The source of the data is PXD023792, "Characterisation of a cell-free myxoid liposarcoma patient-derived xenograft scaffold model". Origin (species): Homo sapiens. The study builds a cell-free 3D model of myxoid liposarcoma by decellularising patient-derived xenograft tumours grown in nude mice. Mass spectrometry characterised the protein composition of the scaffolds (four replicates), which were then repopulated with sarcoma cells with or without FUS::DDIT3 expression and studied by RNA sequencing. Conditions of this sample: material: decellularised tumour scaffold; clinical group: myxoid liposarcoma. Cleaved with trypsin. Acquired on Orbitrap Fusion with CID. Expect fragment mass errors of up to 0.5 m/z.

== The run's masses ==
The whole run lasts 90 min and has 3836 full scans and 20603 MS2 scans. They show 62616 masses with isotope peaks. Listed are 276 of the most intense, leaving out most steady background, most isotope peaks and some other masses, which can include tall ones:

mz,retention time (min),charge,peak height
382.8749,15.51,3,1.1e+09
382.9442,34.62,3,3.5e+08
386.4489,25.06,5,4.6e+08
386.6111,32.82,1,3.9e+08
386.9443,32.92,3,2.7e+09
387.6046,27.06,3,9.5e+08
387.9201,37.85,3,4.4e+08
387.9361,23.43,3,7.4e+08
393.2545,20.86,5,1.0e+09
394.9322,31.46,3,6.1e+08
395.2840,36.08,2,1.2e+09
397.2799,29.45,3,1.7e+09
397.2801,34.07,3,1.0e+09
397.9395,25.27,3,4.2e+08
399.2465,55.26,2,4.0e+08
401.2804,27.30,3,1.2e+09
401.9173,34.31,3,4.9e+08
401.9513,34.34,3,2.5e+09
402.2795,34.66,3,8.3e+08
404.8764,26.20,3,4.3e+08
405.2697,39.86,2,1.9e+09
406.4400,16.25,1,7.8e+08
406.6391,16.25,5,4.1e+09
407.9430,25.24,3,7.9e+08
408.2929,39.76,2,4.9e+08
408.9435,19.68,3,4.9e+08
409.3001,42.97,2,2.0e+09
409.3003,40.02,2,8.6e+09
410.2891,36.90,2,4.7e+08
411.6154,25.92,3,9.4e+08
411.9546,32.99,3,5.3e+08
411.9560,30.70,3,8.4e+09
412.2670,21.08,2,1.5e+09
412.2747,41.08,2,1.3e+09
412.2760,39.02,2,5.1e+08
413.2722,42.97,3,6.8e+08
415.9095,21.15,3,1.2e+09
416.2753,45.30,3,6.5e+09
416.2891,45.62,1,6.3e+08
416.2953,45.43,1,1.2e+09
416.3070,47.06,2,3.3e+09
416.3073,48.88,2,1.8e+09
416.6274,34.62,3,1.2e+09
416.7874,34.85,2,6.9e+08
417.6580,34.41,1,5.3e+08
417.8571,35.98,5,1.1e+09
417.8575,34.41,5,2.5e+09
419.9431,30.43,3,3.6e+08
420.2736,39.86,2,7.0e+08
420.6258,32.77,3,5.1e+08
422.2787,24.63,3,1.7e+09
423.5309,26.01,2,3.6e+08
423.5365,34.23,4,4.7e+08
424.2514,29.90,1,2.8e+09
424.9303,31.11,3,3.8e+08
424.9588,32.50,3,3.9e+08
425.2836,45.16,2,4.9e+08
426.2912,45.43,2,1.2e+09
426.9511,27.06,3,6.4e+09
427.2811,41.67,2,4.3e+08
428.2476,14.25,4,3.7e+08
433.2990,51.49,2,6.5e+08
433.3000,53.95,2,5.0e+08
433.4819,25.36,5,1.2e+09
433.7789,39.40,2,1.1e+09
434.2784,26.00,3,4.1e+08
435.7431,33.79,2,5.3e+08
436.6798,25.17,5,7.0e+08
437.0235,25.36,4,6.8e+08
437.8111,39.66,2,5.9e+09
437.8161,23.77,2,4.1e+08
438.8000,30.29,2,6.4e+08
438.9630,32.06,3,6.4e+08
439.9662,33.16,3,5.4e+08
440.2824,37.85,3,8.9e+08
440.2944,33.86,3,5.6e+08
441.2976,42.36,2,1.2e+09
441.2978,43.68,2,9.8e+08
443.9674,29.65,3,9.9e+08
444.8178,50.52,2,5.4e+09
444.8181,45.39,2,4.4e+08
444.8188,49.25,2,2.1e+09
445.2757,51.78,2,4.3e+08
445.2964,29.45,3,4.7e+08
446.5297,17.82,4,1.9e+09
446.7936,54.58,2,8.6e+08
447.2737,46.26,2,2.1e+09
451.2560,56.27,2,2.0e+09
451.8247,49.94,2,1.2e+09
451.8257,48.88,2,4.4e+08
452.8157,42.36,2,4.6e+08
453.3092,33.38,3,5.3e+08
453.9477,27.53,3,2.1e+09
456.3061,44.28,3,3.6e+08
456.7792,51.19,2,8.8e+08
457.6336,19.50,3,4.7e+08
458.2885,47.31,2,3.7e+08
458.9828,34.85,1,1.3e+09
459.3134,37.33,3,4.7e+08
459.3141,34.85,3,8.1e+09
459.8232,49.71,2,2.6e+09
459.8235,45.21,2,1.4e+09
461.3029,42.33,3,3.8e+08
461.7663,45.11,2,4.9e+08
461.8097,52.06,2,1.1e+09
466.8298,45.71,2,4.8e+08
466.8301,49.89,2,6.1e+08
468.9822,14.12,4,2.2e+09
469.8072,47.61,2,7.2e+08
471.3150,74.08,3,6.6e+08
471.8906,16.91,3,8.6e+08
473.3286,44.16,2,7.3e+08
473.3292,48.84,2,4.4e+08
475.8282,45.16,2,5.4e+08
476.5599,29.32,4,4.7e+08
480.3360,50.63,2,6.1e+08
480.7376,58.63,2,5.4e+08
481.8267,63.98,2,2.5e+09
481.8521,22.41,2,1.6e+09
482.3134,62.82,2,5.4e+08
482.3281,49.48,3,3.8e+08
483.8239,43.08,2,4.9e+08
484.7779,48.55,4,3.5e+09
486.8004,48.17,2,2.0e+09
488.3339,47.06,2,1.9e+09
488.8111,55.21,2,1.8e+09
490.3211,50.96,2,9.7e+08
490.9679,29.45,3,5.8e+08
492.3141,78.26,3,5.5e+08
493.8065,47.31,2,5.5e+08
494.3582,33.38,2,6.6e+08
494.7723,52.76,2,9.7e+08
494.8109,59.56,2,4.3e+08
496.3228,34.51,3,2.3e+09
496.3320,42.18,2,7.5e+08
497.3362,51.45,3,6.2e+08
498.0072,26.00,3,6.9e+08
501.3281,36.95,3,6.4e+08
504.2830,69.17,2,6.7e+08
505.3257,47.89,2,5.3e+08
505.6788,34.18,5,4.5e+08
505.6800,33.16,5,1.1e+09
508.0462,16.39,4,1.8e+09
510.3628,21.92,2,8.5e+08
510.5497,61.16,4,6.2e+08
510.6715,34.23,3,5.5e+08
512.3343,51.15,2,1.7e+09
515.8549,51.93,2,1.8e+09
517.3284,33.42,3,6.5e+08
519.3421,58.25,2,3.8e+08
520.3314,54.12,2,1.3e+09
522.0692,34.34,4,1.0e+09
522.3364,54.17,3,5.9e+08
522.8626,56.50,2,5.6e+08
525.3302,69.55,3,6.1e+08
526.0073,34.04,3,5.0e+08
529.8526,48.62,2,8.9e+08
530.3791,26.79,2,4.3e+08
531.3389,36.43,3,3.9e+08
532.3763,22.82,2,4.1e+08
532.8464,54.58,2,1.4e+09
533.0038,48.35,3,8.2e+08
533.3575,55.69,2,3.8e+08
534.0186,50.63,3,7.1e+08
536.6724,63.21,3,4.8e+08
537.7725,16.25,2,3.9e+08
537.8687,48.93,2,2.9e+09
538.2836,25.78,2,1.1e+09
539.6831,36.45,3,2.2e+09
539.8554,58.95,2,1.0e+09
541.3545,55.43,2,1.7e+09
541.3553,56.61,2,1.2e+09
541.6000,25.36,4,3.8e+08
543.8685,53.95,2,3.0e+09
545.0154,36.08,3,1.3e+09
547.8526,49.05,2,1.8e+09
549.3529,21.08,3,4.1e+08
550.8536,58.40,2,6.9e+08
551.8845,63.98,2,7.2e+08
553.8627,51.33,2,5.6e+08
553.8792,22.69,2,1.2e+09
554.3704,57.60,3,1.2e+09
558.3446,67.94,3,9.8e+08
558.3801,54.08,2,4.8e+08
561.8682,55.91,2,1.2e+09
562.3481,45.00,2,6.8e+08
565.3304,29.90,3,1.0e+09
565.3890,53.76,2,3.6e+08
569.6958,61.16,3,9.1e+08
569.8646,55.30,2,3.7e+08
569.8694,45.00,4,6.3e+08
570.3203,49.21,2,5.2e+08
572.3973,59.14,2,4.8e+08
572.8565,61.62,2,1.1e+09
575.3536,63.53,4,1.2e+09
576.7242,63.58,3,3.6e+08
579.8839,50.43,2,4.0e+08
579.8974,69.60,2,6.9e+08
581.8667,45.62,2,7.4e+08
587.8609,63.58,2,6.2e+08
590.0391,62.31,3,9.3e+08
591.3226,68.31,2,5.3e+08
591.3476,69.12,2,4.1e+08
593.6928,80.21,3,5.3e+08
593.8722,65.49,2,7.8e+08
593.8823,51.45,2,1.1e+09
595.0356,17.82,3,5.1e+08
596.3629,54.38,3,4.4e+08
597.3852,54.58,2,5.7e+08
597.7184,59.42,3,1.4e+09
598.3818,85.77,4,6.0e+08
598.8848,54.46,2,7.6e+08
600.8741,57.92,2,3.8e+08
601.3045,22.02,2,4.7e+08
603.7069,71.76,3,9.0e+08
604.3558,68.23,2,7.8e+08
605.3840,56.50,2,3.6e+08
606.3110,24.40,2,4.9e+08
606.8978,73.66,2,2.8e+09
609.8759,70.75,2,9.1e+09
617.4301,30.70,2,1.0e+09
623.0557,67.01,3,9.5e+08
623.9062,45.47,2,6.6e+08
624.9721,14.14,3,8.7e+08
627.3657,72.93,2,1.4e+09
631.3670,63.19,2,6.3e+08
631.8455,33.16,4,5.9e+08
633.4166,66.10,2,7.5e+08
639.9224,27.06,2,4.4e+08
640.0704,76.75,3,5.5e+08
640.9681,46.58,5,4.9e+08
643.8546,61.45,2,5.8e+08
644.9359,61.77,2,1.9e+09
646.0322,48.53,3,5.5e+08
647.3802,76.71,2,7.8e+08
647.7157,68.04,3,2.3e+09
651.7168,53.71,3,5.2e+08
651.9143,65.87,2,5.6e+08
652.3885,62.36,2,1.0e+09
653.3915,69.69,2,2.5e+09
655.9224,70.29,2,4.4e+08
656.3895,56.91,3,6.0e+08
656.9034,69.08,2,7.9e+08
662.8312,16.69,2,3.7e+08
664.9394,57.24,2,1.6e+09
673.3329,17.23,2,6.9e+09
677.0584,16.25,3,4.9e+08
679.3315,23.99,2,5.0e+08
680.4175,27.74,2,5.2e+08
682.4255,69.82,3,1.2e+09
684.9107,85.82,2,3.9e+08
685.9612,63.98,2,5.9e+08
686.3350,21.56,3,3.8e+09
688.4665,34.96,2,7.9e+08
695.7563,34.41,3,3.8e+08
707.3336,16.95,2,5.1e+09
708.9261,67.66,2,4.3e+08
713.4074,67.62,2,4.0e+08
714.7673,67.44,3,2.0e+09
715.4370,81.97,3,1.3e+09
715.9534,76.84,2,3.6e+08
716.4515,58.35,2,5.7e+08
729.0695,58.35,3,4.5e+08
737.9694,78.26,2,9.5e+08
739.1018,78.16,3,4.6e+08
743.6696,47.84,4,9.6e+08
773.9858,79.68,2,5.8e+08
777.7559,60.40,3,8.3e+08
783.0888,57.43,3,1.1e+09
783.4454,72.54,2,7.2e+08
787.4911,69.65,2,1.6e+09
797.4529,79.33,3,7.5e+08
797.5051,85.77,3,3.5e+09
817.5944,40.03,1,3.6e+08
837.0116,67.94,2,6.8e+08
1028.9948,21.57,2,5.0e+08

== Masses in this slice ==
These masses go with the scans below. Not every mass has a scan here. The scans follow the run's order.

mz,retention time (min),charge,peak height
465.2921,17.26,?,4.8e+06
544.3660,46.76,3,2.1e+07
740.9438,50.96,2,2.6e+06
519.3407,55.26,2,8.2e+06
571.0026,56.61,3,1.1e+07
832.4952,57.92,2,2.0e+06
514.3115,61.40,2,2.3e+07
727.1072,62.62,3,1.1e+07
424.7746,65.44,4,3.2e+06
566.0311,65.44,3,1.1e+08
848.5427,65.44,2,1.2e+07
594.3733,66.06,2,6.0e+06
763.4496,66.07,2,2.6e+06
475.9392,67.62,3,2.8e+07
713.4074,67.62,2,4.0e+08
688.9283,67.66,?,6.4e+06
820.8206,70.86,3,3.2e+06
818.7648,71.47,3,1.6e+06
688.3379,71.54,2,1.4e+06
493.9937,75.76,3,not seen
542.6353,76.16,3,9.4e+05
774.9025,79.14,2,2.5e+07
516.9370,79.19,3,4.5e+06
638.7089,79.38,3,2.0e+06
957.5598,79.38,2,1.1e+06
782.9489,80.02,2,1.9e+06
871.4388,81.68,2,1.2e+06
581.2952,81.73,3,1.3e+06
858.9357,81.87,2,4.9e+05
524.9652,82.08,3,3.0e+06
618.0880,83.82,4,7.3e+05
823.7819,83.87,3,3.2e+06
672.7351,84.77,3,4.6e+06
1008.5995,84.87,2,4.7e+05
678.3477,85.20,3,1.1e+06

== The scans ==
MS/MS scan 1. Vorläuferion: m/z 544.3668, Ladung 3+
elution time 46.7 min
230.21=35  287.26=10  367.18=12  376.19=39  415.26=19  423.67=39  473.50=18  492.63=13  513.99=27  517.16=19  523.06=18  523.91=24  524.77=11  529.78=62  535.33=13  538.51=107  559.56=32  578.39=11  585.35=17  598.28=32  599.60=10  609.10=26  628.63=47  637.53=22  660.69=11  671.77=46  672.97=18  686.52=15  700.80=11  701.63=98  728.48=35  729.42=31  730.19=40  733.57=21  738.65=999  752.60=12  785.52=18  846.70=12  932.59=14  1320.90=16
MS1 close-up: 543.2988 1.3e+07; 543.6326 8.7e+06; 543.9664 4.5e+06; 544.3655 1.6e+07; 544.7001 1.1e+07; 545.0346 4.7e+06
Ions assigned: y1 at 376.19; y2 at 733.57; y5 2+ at 523.91; y6 2+ at 559.56; y7 2+ at 609.10; b2 at 415.26; b4 at 585.35; b6 at 785.52; b8 2+ at 628.63; precursor-H2O 3+ at 538.51
Best match: (tmt)-GQVATVIK(tmt)K(tmt)
Confidence: 0.99
Not ruled out: none found

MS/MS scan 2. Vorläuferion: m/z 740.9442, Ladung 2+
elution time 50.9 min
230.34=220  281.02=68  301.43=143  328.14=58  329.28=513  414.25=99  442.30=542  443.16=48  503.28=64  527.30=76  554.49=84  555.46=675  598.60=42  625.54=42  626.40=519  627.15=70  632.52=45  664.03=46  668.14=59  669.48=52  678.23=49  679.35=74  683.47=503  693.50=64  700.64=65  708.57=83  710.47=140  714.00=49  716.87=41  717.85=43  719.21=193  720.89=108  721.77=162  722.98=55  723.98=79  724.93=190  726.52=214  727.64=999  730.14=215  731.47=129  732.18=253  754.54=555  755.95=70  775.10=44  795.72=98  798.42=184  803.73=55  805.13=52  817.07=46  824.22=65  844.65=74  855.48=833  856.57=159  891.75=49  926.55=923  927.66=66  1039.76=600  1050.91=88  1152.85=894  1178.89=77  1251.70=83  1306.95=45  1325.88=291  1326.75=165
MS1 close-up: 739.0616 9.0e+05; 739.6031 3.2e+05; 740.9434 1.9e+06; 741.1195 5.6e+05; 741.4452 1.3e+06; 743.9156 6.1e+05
Ions assigned: y6 at 727.64; y7 at 798.42; y8 at 855.48; y9 at 926.55; y10 at 1039.76; y11 at 1152.85; b1 at 329.28; b2 at 442.30; b3 at 555.46; b4 at 626.40; b5 at 683.47; b6 at 754.54; b10 at 1178.89; b11 at 1306.95; y6-NH3 at 710.47; a4 at 598.60; a6 at 726.52; y3-NH3 or a2 at 414.25; precursor-H2O 2+ at 732.18; b2 iso1 at 443.16; y8 iso1 at 856.57; y9 iso1 at 927.66
Best match: (tmt)-VLLAGAPQAQQR
Confidence: 0.99
Not ruled out: none found

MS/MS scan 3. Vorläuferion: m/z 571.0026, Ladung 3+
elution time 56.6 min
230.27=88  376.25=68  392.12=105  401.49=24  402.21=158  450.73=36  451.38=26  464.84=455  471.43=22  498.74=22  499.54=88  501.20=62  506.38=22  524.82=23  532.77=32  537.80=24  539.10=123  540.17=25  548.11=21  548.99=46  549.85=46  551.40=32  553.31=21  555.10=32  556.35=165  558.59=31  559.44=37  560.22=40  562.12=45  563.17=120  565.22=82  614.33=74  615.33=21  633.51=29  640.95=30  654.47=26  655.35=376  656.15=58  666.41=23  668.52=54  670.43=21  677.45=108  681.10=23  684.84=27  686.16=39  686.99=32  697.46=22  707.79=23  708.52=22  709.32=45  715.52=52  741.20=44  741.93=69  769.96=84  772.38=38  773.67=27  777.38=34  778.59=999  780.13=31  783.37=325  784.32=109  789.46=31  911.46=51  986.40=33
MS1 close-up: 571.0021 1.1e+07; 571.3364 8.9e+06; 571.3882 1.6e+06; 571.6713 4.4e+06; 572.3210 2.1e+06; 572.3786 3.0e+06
Ions assigned: y1 at 376.25; y2 at 539.10; y4 at 783.37; y4 2+ at 392.12; y6 2+ at 498.74; y9 2+ at 655.35; b2 at 402.21; b3 at 501.20; b4 at 614.33; b5 at 715.52; b6 at 772.38; b7 2+ at 464.84; precursor-H2O 3+ at 565.22; y2 iso1 at 540.17; b4 iso1 at 615.33; y4 iso1 at 784.32
Best match: (tmt)-GDVLTGRPFYK(tmt)
Confidence: 0.99
Not ruled out: none found

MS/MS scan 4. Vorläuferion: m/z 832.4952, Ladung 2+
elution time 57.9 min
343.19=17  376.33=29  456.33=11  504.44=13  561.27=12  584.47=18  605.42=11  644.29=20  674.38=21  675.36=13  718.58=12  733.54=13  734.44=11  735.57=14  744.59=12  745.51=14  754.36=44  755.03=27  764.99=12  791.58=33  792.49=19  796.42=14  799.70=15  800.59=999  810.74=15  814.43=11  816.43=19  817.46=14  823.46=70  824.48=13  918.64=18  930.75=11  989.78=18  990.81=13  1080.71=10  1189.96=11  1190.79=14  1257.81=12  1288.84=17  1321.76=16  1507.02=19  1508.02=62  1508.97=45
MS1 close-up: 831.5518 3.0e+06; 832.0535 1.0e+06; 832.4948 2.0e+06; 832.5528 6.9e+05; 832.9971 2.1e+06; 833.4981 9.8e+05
Ions assigned: y1 at 376.33; y3 at 605.42; precursor-H2O 2+ at 823.46
Best match: (tmt)-LLQTM(ox)NLTQK(tmt)
Confidence: 0.90
Not ruled out: none found

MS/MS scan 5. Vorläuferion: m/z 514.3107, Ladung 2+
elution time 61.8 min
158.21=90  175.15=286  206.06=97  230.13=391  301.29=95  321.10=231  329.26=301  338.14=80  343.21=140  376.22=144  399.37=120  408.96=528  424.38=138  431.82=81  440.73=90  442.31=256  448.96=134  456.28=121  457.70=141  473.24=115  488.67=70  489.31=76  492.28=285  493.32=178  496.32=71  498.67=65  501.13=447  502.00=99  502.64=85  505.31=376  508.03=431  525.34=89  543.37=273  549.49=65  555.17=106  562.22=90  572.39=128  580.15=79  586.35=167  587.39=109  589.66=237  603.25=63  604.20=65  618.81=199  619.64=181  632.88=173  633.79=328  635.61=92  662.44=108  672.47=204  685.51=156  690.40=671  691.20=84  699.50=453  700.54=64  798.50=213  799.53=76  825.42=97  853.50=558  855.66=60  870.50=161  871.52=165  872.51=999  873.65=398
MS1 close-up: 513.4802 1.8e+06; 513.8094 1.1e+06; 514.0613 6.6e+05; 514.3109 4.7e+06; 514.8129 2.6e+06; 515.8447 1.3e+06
Ions assigned: y1 at 175.15; y3 at 329.26; y5 at 586.35; y6 at 685.51; b2 at 442.31; b4 at 699.50; b6 at 853.50; b2-H2O at 424.38; a3 at 543.37; b1 or y6 2+ at 343.21; precursor-H2O 2+ at 505.31; b4 iso1 at 700.54
Best match: (tmt)-LVEQGPR
Confidence: 0.45
Not ruled out: (tmt)-LLDPANR - 0.40

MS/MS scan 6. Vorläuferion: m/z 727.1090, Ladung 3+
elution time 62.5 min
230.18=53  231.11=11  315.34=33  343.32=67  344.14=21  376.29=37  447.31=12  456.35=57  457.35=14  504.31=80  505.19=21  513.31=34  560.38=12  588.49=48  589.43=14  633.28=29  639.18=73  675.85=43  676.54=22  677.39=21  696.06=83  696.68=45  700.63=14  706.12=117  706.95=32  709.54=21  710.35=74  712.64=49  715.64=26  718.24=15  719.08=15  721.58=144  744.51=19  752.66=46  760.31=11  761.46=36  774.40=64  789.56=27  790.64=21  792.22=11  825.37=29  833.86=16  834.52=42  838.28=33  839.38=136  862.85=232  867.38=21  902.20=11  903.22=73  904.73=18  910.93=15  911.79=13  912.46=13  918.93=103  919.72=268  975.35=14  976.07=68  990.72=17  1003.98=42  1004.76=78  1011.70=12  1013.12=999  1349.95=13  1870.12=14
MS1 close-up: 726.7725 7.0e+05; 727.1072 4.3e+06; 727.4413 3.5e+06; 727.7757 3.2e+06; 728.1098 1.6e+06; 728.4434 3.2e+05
Ions assigned: y1 at 376.29; y3 at 504.31; y4 at 633.28; y5 at 761.46; y7 2+ at 588.49; y8 2+ at 639.18; y9 2+ at 696.06; y10 2+ at 752.66; y12 2+ at 862.85; y13 2+ at 918.93; b1 at 343.32; b2 at 456.35; b3 at 513.31; b4 at 676.54; b5 at 789.56; b7 at 1004.76; b12 2+ at 867.38; a1 at 315.34; precursor-H2O 3+ at 721.58; b2 iso1 at 457.35; y3 iso1 at 505.19
Best match: (tmt)-ILGYINTGK(tmt)QEGAK(tmt)
Confidence: 0.99
Not ruled out: none found

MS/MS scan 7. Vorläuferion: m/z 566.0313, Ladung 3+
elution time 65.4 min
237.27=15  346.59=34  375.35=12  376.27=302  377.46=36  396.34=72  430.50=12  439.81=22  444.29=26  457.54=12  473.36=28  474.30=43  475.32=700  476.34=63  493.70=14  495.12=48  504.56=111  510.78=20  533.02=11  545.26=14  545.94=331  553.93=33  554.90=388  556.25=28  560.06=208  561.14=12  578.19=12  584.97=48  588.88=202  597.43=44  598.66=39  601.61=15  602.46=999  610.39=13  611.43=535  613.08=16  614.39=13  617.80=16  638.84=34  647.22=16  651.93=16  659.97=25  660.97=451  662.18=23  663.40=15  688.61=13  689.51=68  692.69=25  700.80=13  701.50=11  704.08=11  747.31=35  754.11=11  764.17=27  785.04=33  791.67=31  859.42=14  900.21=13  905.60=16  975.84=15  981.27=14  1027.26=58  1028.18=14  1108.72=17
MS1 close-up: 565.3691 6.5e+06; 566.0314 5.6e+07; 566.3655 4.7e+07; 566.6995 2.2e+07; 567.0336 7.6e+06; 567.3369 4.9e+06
Ions assigned: y1 at 376.27; y2 at 475.32; y4 at 689.51; b5 at 791.67; b5 2+ at 396.34; b6 2+ at 439.81; b7 2+ at 504.56; b8 2+ at 554.90; b9 2+ at 611.43; b10 2+ at 660.97; y6-H2O 2+ at 444.29; b8-H2O 2+ at 545.94; b9-H2O 2+ at 602.46; precursor-H2O 3+ at 560.06; y1 iso1 at 377.46; y2 iso1 at 476.34
Best match: (tmt)-LHIVVSETLVK(tmt)
Confidence: 0.99
Not ruled out: none found

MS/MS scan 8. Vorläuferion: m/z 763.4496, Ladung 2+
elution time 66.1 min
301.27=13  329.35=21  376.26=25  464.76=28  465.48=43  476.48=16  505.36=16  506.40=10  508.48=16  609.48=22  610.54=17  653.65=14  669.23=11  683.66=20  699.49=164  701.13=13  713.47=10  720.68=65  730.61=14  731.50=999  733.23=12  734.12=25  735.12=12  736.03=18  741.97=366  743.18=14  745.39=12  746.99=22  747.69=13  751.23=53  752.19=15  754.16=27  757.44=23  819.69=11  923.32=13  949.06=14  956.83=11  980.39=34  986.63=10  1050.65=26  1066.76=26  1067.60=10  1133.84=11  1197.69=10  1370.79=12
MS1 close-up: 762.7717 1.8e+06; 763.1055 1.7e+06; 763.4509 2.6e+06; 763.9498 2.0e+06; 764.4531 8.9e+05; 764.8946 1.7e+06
Ions assigned: y1 at 376.26; y7 at 1050.65; b1 at 329.35; b4 at 720.68
Best match: (tmt)-VM(ox)PFVAM(ox)IK(tmt)
Confidence: 0.90
Not ruled out: none found

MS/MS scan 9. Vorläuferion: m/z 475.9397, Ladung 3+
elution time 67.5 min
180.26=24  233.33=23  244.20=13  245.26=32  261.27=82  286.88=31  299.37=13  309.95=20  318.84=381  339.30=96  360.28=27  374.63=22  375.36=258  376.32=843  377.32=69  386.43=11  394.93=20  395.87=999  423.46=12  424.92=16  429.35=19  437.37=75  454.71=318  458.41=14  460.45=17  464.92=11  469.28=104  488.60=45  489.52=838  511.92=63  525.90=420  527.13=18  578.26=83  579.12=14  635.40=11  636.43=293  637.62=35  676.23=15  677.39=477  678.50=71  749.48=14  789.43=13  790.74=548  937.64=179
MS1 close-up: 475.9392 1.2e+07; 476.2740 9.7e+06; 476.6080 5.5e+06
Ions assigned: y1 at 376.32; y2 at 489.52; y2 2+ at 245.26; y3 at 636.43; y3 2+ at 318.84; y4 at 749.48; y4 2+ at 375.36; b3 at 578.26; b4 at 677.39; b4 2+ at 339.30; b5 2+ at 395.87; b6 at 937.64; b6 2+ at 469.28; b7 2+ at 525.90; y1 iso1 at 377.32; b3 iso1 at 579.12; y3 iso1 at 637.62; b4 iso1 at 678.50
Best match: (tmt)-QAC(mmts)VLM(ox)IK(tmt)
Confidence: 0.99
Not ruled out: none found

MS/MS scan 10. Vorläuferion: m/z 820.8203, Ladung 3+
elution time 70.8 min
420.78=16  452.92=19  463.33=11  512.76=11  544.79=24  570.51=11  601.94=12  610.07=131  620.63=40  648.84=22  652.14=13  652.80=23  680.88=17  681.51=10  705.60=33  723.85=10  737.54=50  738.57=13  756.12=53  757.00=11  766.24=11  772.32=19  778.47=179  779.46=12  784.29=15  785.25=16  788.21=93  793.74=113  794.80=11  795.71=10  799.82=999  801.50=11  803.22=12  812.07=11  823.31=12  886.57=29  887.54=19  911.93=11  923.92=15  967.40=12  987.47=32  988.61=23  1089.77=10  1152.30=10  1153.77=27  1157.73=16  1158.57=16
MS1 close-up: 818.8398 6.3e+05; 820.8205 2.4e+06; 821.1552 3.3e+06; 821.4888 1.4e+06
Ions assigned: y8 at 987.47; b6 2+ at 544.79; b9 2+ at 652.80; b11 2+ at 737.54; b12 2+ at 788.21; y15 2+ or b12-H2O 2+ at 778.47; y8 iso1 at 988.61
Best match: (tmt)-K(tmt)LGM(ox)IAGGTGITPM(ox)LQLIR
Confidence: 0.90
Not ruled out: none found

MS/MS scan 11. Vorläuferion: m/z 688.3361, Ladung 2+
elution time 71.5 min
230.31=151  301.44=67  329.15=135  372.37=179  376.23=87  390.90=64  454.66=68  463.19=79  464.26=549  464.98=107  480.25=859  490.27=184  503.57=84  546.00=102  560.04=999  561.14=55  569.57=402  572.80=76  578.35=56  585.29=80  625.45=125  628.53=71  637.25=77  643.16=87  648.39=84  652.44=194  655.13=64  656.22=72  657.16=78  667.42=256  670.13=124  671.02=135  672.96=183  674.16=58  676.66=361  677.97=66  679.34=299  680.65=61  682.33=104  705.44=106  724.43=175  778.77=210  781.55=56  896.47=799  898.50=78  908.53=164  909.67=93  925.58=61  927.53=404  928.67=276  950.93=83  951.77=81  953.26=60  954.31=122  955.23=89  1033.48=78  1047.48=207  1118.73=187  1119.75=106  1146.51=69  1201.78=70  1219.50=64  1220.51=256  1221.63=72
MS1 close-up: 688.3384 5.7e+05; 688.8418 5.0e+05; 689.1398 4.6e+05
Ions assigned: y4 at 480.25; y6 at 652.44; y7 2+ at 376.23; y8 at 898.50; y9 at 1047.48; b1 at 329.15; b3 at 625.45; b4 at 724.43; b5 at 781.55; b6 at 896.47; b9 at 1201.78; y4-NH3 at 463.19; y5-NH3 at 578.35; a1 at 301.44; a7 at 925.58; precursor-H2O 2+ at 679.34
Best match: (tmt)-VC(mmts)FVGDGFTR
Confidence: 0.99
Not ruled out: none found

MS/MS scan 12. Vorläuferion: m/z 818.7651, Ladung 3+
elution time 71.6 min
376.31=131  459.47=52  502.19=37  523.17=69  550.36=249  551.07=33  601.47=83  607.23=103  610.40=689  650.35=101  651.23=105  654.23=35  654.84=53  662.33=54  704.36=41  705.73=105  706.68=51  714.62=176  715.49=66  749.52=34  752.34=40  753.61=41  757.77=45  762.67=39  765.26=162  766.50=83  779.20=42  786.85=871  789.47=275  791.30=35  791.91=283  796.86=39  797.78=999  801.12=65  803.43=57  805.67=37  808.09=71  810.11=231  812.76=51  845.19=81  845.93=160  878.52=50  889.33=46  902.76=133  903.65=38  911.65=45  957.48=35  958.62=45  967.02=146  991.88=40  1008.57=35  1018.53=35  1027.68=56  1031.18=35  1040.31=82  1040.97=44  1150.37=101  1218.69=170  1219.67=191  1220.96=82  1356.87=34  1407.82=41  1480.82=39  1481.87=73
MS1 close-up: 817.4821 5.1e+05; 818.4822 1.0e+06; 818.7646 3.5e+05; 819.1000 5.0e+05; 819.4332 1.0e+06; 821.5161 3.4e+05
Ions assigned: y1 at 376.31; y2 at 523.17; y3 at 651.23; y4 at 765.26; y5 at 878.52; b5 2+ at 550.36; b6 2+ at 607.23; b7 2+ at 650.35; b8 2+ at 714.62; b10 2+ at 845.93; b11 2+ at 902.76; b13 2+ at 1040.31; b3-H2O at 803.43; b8-H2O 2+ or b8-NH3 2+ at 705.73; precursor-H2O 3+ at 812.76
Best match: (tmt)-K(tmt)FSYDLSQC(mmts)INQM(ox)K(tmt)
Confidence: 0.99
Not ruled out: none found

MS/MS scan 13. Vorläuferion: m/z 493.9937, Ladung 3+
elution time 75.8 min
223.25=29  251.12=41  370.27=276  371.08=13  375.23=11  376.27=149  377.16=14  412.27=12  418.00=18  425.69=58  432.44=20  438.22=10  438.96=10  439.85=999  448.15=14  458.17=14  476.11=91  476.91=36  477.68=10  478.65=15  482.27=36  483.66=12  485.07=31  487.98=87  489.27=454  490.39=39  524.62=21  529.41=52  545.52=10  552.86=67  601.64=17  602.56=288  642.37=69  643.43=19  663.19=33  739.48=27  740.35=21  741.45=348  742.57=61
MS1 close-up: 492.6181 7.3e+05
Ions assigned: y1 at 376.27; y2 at 489.27; y3 at 602.56; y4 at 739.48; y4 2+ at 370.27; y6 2+ at 476.11; b3 at 529.41; b4 at 642.37; b5 at 741.45; b6 2+ at 439.85; b8 2+ at 552.86; y1 iso1 at 377.16; y2 iso1 at 490.39; b4 iso1 at 643.43; b5 iso1 at 742.57
Best match: (tmt)-VAELVHILK(tmt)
Confidence: 0.99
Not ruled out: none found

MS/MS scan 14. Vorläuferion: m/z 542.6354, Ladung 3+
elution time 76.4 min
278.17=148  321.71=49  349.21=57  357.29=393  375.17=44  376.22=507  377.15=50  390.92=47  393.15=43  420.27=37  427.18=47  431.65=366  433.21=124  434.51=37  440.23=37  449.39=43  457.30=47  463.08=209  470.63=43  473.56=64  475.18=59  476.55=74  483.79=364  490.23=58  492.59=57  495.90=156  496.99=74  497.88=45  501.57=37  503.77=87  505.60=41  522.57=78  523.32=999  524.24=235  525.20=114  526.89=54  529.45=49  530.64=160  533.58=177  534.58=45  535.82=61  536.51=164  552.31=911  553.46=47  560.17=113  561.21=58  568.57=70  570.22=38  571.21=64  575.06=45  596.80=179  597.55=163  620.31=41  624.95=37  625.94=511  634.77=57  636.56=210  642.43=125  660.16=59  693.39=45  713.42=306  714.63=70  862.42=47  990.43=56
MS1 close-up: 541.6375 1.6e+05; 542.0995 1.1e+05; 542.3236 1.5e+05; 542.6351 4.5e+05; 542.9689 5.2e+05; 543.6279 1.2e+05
Ions assigned: y1 at 376.22; y2 at 523.32; y3 at 636.56; y5 2+ at 457.30; b4 at 571.21; b5 at 642.43; b6 at 713.42; b6 2+ at 357.29; b7 at 862.42; b7 2+ at 431.65; b8 at 990.43; b8 2+ at 495.90; b9 2+ at 552.31; b10 2+ at 625.94; y1 iso1 at 377.15; y2 iso1 at 524.24
Best match: (tmt)-QAAAAAC(mmts)QLFK(tmt)
Confidence: 0.99
Not ruled out: none found

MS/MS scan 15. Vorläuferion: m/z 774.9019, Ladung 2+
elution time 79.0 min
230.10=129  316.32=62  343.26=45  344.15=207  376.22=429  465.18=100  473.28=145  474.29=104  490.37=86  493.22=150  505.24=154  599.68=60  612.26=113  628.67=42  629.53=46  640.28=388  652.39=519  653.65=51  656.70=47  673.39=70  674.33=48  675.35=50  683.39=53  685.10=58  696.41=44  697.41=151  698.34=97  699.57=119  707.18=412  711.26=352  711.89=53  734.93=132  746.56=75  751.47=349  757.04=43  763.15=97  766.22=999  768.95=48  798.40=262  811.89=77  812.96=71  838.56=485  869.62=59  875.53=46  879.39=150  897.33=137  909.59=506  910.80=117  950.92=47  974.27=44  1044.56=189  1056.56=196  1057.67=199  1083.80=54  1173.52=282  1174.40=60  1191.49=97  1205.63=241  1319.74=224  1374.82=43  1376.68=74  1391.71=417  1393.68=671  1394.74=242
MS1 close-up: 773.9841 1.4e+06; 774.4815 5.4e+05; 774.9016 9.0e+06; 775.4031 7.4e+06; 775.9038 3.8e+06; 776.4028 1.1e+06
Ions assigned: y1 at 376.22; y2 at 505.24; y3 at 652.39; y4 at 751.47; y5 at 838.56; y6 at 909.59; y7 at 1056.56; y8 at 1205.63; b1 at 344.15; b2 at 493.22; b3 at 640.28; b4 at 711.26; b5 at 798.40; b6 at 897.33; b7 at 1044.56; b8 at 1173.52; b6-H2O at 879.39; a1 at 316.32; a2 at 465.18; a3 at 612.26; a4 at 683.39; precursor-H2O 2+ at 766.22; b8 iso1 at 1174.40
Best match: (tmt)-NC(mmts)FASVFEK(tmt)
Confidence: 0.99
Not ruled out: none found

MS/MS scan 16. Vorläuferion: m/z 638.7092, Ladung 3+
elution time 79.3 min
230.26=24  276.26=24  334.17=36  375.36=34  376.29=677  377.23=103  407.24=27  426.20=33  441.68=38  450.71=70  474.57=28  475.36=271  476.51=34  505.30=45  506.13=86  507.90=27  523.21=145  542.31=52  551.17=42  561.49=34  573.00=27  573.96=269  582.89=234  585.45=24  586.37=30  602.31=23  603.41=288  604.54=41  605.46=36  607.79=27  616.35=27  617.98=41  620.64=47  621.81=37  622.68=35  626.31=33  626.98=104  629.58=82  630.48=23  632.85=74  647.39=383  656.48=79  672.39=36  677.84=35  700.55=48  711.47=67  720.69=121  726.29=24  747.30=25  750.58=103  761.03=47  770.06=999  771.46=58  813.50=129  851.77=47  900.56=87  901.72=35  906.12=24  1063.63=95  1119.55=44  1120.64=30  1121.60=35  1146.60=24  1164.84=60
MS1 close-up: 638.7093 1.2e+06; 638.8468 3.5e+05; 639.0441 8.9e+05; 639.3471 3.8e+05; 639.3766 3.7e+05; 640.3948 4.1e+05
Ions assigned: y1 at 376.29; y2 at 475.36; y3 at 603.41; y4 at 750.58; y6 2+ at 507.90; y8 2+ at 607.79; b5 at 700.55; b6 at 813.50; b6 2+ at 407.24; b7 at 900.56; b8 at 1063.63; b9 2+ at 582.89; b10 2+ at 656.48; b11 2+ at 720.69; b12 2+ at 770.06; y3-H2O at 585.45; y3-NH3 at 586.37; b8-H2O 2+ at 523.21; b9-H2O 2+ at 573.96; b10-H2O 2+ at 647.39; y1 iso1 at 377.23; y2 iso1 at 476.51; y3 iso1 at 604.54; b7 iso1 at 901.72
Best match: (tmt)-LSGNVLSYTFQVK(tmt)
Confidence: 0.99
Not ruled out: none found

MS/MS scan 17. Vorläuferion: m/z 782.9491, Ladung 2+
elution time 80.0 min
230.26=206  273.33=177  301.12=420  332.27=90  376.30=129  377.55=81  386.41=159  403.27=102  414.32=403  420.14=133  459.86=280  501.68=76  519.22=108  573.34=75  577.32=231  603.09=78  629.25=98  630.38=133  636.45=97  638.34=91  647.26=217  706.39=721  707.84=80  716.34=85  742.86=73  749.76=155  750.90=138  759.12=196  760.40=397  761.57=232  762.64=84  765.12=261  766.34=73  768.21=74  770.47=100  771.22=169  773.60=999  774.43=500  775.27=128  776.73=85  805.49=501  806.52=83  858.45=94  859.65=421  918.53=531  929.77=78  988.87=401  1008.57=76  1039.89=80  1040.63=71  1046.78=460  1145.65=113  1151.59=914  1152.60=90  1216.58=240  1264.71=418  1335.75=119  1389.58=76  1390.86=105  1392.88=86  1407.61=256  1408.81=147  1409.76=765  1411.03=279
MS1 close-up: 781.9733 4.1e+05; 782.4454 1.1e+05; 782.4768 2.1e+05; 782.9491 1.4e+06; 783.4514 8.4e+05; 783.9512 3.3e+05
Ions assigned: y4 at 420.14; y5 at 519.22; y6 at 647.26; y7 at 760.40; y8 at 859.65; y10 at 1151.59; y11 at 1264.71; b1 at 301.12; b2 at 414.32; b3 at 577.32; b4 at 706.39; b5 at 805.49; b6 at 918.53; b7 at 1046.78; b8 at 1145.65; b9 at 1216.58; b11 at 1390.86; y6-NH3 at 630.38; a1 at 273.33; a2 at 386.41; precursor-H2O 2+ at 773.60; y7 iso1 at 761.57; b5 iso1 at 806.52; y10 iso1 at 1152.60
Best match: (tmt)-AIYEVLQVASSR
Confidence: 0.99
Not ruled out: none found

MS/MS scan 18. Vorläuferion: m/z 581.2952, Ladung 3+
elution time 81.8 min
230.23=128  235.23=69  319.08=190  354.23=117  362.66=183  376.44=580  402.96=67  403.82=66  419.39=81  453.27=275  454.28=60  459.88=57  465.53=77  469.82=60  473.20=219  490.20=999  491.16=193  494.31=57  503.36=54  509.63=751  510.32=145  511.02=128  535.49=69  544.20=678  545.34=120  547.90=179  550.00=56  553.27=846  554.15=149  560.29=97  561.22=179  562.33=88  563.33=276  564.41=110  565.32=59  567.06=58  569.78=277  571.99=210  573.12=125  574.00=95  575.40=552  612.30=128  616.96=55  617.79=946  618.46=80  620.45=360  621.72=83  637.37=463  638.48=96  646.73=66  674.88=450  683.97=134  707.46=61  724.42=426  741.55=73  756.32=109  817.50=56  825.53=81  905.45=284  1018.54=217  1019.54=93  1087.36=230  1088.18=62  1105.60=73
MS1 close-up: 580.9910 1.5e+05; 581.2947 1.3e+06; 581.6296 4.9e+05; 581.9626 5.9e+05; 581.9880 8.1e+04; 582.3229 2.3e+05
Ions assigned: y1 at 376.44; y2 at 490.20; y3 at 637.37; y4 at 724.42; y5 2+ at 419.39; b4 at 756.32; b5 at 905.45; b5 2+ at 453.27; b6 at 1018.54; b6 2+ at 509.63; b7 at 1105.60; b7 2+ at 553.27; b9 2+ at 683.97; y4-NH3 at 707.46; y8-H2O 2+ at 616.96; b7-H2O 2+ at 544.20; b8-H2O 2+ at 617.79; b9-H2O 2+ at 674.88; y2 iso1 at 491.16; y3 iso1 at 638.48; b6 iso1 at 1019.54
Best match: (tmt)-DFTYC(mmts)ISFNK(tmt)
Confidence: 0.99
Not ruled out: none found

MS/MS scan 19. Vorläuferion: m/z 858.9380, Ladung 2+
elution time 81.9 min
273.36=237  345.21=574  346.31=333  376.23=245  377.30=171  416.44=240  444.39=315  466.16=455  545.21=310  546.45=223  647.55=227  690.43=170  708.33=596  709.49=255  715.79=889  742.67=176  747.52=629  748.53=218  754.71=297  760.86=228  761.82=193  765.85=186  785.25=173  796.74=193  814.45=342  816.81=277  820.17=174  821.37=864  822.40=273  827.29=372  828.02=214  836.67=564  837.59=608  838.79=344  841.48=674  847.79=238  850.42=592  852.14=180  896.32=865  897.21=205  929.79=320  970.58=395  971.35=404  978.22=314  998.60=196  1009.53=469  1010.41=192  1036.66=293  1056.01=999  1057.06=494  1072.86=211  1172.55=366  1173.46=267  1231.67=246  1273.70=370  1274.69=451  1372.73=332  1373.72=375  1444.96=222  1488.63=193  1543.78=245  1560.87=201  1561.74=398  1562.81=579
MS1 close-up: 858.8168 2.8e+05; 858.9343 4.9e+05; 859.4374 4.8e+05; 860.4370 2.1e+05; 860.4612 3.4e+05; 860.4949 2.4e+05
Ions assigned: y7 at 747.52; y8 at 896.32; y9 at 1009.53; y10 at 1172.55; y11 at 1273.70; y12 at 1372.73; b2 at 444.39; b3 at 545.21; b4 at 708.33; b5 at 821.37; b6 at 970.58; b4-H2O at 690.43; a2 at 416.44; y3 or b1 at 345.21; b4 iso1 at 709.49; y7 iso1 at 748.53; b5 iso1 at 822.40; y8 iso1 at 897.21; y9 iso1 at 1010.41; y10 iso1 at 1173.46
Best match: (tmt)-DVTYIC(mmts)PFTGAVR
Confidence: 0.99
Not ruled out: none found

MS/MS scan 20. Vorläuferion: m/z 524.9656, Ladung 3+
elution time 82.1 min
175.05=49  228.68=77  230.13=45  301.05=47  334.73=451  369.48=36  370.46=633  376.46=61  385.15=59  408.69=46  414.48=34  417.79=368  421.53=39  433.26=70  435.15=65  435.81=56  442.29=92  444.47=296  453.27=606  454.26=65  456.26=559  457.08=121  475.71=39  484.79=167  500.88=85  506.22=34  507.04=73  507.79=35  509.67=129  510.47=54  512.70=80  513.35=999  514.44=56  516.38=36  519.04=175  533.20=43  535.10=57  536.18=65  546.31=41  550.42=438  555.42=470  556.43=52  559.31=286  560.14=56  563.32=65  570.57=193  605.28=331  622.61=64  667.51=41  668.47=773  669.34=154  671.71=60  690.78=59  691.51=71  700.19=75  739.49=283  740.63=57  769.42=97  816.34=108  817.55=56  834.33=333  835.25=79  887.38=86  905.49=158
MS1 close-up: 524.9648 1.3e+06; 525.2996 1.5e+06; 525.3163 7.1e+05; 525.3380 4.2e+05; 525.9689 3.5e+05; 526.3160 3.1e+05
Ions assigned: y1 at 175.05; y4 at 456.26; y5 at 605.28; y7 at 834.33; y7 2+ at 417.79; y8 at 905.49; y8 2+ at 453.27; y9 2+ at 509.67; b2 at 442.29; b3 at 555.42; b4 at 668.47; b4 2+ at 334.73; b5 at 739.49; b5 2+ at 370.46; b7 2+ at 484.79; b8 2+ at 559.31; b8-H2O 2+ at 550.42; precursor-H2O 3+ at 519.04; y4 iso1 at 457.08; b3 iso1 at 556.43; b4 iso1 at 669.34; b5 iso1 at 740.63; y7 iso1 at 835.25
Best match: (tmt)-LVILANN(deam)C(mmts)PALR
Confidence: 0.65
Not ruled out: (tmt)-LVILAN(deam)NC(mmts)PALR - 0.30

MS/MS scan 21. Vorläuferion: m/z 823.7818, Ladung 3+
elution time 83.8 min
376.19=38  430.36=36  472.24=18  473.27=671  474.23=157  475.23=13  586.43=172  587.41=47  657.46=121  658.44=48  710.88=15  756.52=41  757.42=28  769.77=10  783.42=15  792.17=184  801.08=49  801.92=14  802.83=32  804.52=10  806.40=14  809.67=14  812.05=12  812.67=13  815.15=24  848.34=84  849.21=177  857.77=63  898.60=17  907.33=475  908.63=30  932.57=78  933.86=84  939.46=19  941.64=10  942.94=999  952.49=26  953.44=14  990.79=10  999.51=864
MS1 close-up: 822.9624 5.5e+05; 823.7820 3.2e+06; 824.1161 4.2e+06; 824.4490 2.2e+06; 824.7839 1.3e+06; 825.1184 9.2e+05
Ions assigned: y1 at 376.19; y2 at 473.27; y3 at 586.43; y4 at 657.46; y5 at 756.52; b2 at 430.36; b6 at 932.57; b12 2+ at 801.08; b14 2+ at 907.33; b15 2+ at 942.94; b12-H2O 2+ at 792.17; b13-H2O 2+ at 848.34; b15-H2O 2+ or b15-NH3 2+ at 933.86; y2 iso1 at 474.23; y3 iso1 at 587.41; y4 iso1 at 658.44
Best match: (tmt)-SLPYNQPGTC(mmts)YTLVALPK(tmt)
Confidence: 0.90
Not ruled out: none found

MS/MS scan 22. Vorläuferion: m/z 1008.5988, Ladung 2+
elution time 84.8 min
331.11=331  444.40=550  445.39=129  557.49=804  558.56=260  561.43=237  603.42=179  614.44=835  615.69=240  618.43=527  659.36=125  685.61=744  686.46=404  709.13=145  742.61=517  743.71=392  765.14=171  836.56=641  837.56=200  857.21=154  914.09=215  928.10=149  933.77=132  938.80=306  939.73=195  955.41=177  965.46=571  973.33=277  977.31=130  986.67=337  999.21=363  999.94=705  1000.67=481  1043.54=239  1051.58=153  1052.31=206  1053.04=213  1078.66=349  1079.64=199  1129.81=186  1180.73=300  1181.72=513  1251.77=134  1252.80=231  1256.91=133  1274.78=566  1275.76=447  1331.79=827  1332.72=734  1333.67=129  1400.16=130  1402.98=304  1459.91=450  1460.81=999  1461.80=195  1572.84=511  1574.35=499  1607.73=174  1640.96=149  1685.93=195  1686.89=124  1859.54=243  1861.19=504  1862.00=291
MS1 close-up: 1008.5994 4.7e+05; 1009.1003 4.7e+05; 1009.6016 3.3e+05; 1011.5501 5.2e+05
Ions assigned: y3 at 561.43; y4 at 618.43; y6 at 836.56; y7 at 965.46; y8 at 1078.66; y10 at 1274.78; y11 at 1331.79; y12 at 1402.98; y13 at 1459.91; y14 at 1572.84; y15 at 1685.93; b2 at 444.40; b3 at 557.49; b4 at 614.44; b5 at 685.61; b6 at 742.61; b9 at 1051.58; b10 at 1180.73; b11 at 1251.77; b15 at 1640.96; precursor-H2O 2+ at 999.94; b2 iso1 at 445.39; b3 iso1 at 558.56; b5 iso1 at 686.46; y6 iso1 at 837.56; y8 iso1 at 1079.64; y10 iso1 at 1275.76; y11 iso1 at 1332.72; y15 iso1 at 1686.89
Best match: (tmt)-TILGAGPVLEAFGNAK(tmt)
Confidence: 0.99
Not ruled out: none found

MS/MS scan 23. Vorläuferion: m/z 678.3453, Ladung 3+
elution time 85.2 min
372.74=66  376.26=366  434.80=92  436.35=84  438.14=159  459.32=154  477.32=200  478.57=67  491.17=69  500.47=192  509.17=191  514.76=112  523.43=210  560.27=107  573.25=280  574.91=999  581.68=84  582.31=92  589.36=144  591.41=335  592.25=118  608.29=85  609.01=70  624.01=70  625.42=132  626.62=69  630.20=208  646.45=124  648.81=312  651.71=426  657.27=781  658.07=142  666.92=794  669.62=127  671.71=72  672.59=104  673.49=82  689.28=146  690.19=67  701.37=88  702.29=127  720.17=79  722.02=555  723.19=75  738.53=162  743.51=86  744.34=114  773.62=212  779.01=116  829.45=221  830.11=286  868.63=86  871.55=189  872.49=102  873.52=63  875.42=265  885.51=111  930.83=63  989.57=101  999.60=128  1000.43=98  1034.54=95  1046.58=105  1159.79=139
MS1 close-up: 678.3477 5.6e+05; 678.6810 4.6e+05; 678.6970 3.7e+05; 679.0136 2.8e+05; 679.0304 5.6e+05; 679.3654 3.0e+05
Ions assigned: y1 at 376.26; y2 at 477.32; y3 at 591.41; y4 at 738.53; y5 at 885.51; y6 at 1034.54; y7 2+ at 581.68; y9 2+ at 702.29; b5 at 743.51; b6 at 871.55; b6 2+ at 436.35; b7 at 999.60; b7 2+ at 500.47; b8 2+ at 574.91; b9 2+ at 648.81; b10 2+ at 722.02; b11 2+ at 779.01; b12 2+ at 829.45; y2-H2O at 459.32; precursor-H2O 3+ at 672.59; y3 iso1 at 592.25; b6 iso1 at 872.49; b7 iso1 at 1000.43
Best match: (tmt)-LADTLQQC(mmts)FM(ox)NTK(tmt)
Confidence: 0.99
Not ruled out: none found

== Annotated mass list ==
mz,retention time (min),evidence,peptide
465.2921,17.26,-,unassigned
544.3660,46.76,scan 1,(tmt)-GQVATVIK(tmt)K(tmt)
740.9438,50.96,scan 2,(tmt)-VLLAGAPQAQQR
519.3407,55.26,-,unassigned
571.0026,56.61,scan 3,(tmt)-GDVLTGRPFYK(tmt)
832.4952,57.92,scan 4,(tmt)-LLQTM(ox)NLTQK(tmt)
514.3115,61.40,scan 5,(tmt)-LVEQGPR (only a guess)
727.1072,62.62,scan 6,(tmt)-ILGYINTGK(tmt)QEGAK(tmt)
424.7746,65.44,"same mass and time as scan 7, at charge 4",(tmt)-LHIVVSETLVK(tmt)
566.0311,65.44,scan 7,(tmt)-LHIVVSETLVK(tmt)
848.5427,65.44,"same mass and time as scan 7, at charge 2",(tmt)-LHIVVSETLVK(tmt)
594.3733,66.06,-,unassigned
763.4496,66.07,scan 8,(tmt)-VM(ox)PFVAM(ox)IK(tmt)
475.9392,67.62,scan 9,(tmt)-QAC(mmts)VLM(ox)IK(tmt)
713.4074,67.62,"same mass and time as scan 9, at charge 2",(tmt)-QAC(mmts)VLM(ox)IK(tmt)
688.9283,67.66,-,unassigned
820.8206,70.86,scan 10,(tmt)-K(tmt)LGM(ox)IAGGTGITPM(ox)LQLIR
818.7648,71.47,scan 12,(tmt)-K(tmt)FSYDLSQC(mmts)INQM(ox)K(tmt)
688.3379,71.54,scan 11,(tmt)-VC(mmts)FVGDGFTR
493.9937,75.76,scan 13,(tmt)-VAELVHILK(tmt)
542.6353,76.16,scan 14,(tmt)-QAAAAAC(mmts)QLFK(tmt)
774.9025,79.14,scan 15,(tmt)-NC(mmts)FASVFEK(tmt)
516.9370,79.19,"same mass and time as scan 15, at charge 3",(tmt)-NC(mmts)FASVFEK(tmt)
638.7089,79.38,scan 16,(tmt)-LSGNVLSYTFQVK(tmt)
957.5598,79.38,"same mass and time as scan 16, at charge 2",(tmt)-LSGNVLSYTFQVK(tmt)
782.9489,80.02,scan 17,(tmt)-AIYEVLQVASSR
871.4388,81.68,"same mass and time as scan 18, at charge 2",(tmt)-DFTYC(mmts)ISFNK(tmt)
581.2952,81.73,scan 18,(tmt)-DFTYC(mmts)ISFNK(tmt)
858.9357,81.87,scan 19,(tmt)-DVTYIC(mmts)PFTGAVR
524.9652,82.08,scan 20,(tmt)-LVILANN(deam)C(mmts)PALR (site uncertain)
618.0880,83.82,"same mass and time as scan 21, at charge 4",(tmt)-SLPYNQPGTC(mmts)YTLVALPK(tmt)
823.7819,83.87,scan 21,(tmt)-SLPYNQPGTC(mmts)YTLVALPK(tmt)
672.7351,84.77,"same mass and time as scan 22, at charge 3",(tmt)-TILGAGPVLEAFGNAK(tmt)
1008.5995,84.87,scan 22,(tmt)-TILGAGPVLEAFGNAK(tmt)
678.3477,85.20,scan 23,(tmt)-LADTLQQC(mmts)FM(ox)NTK(tmt)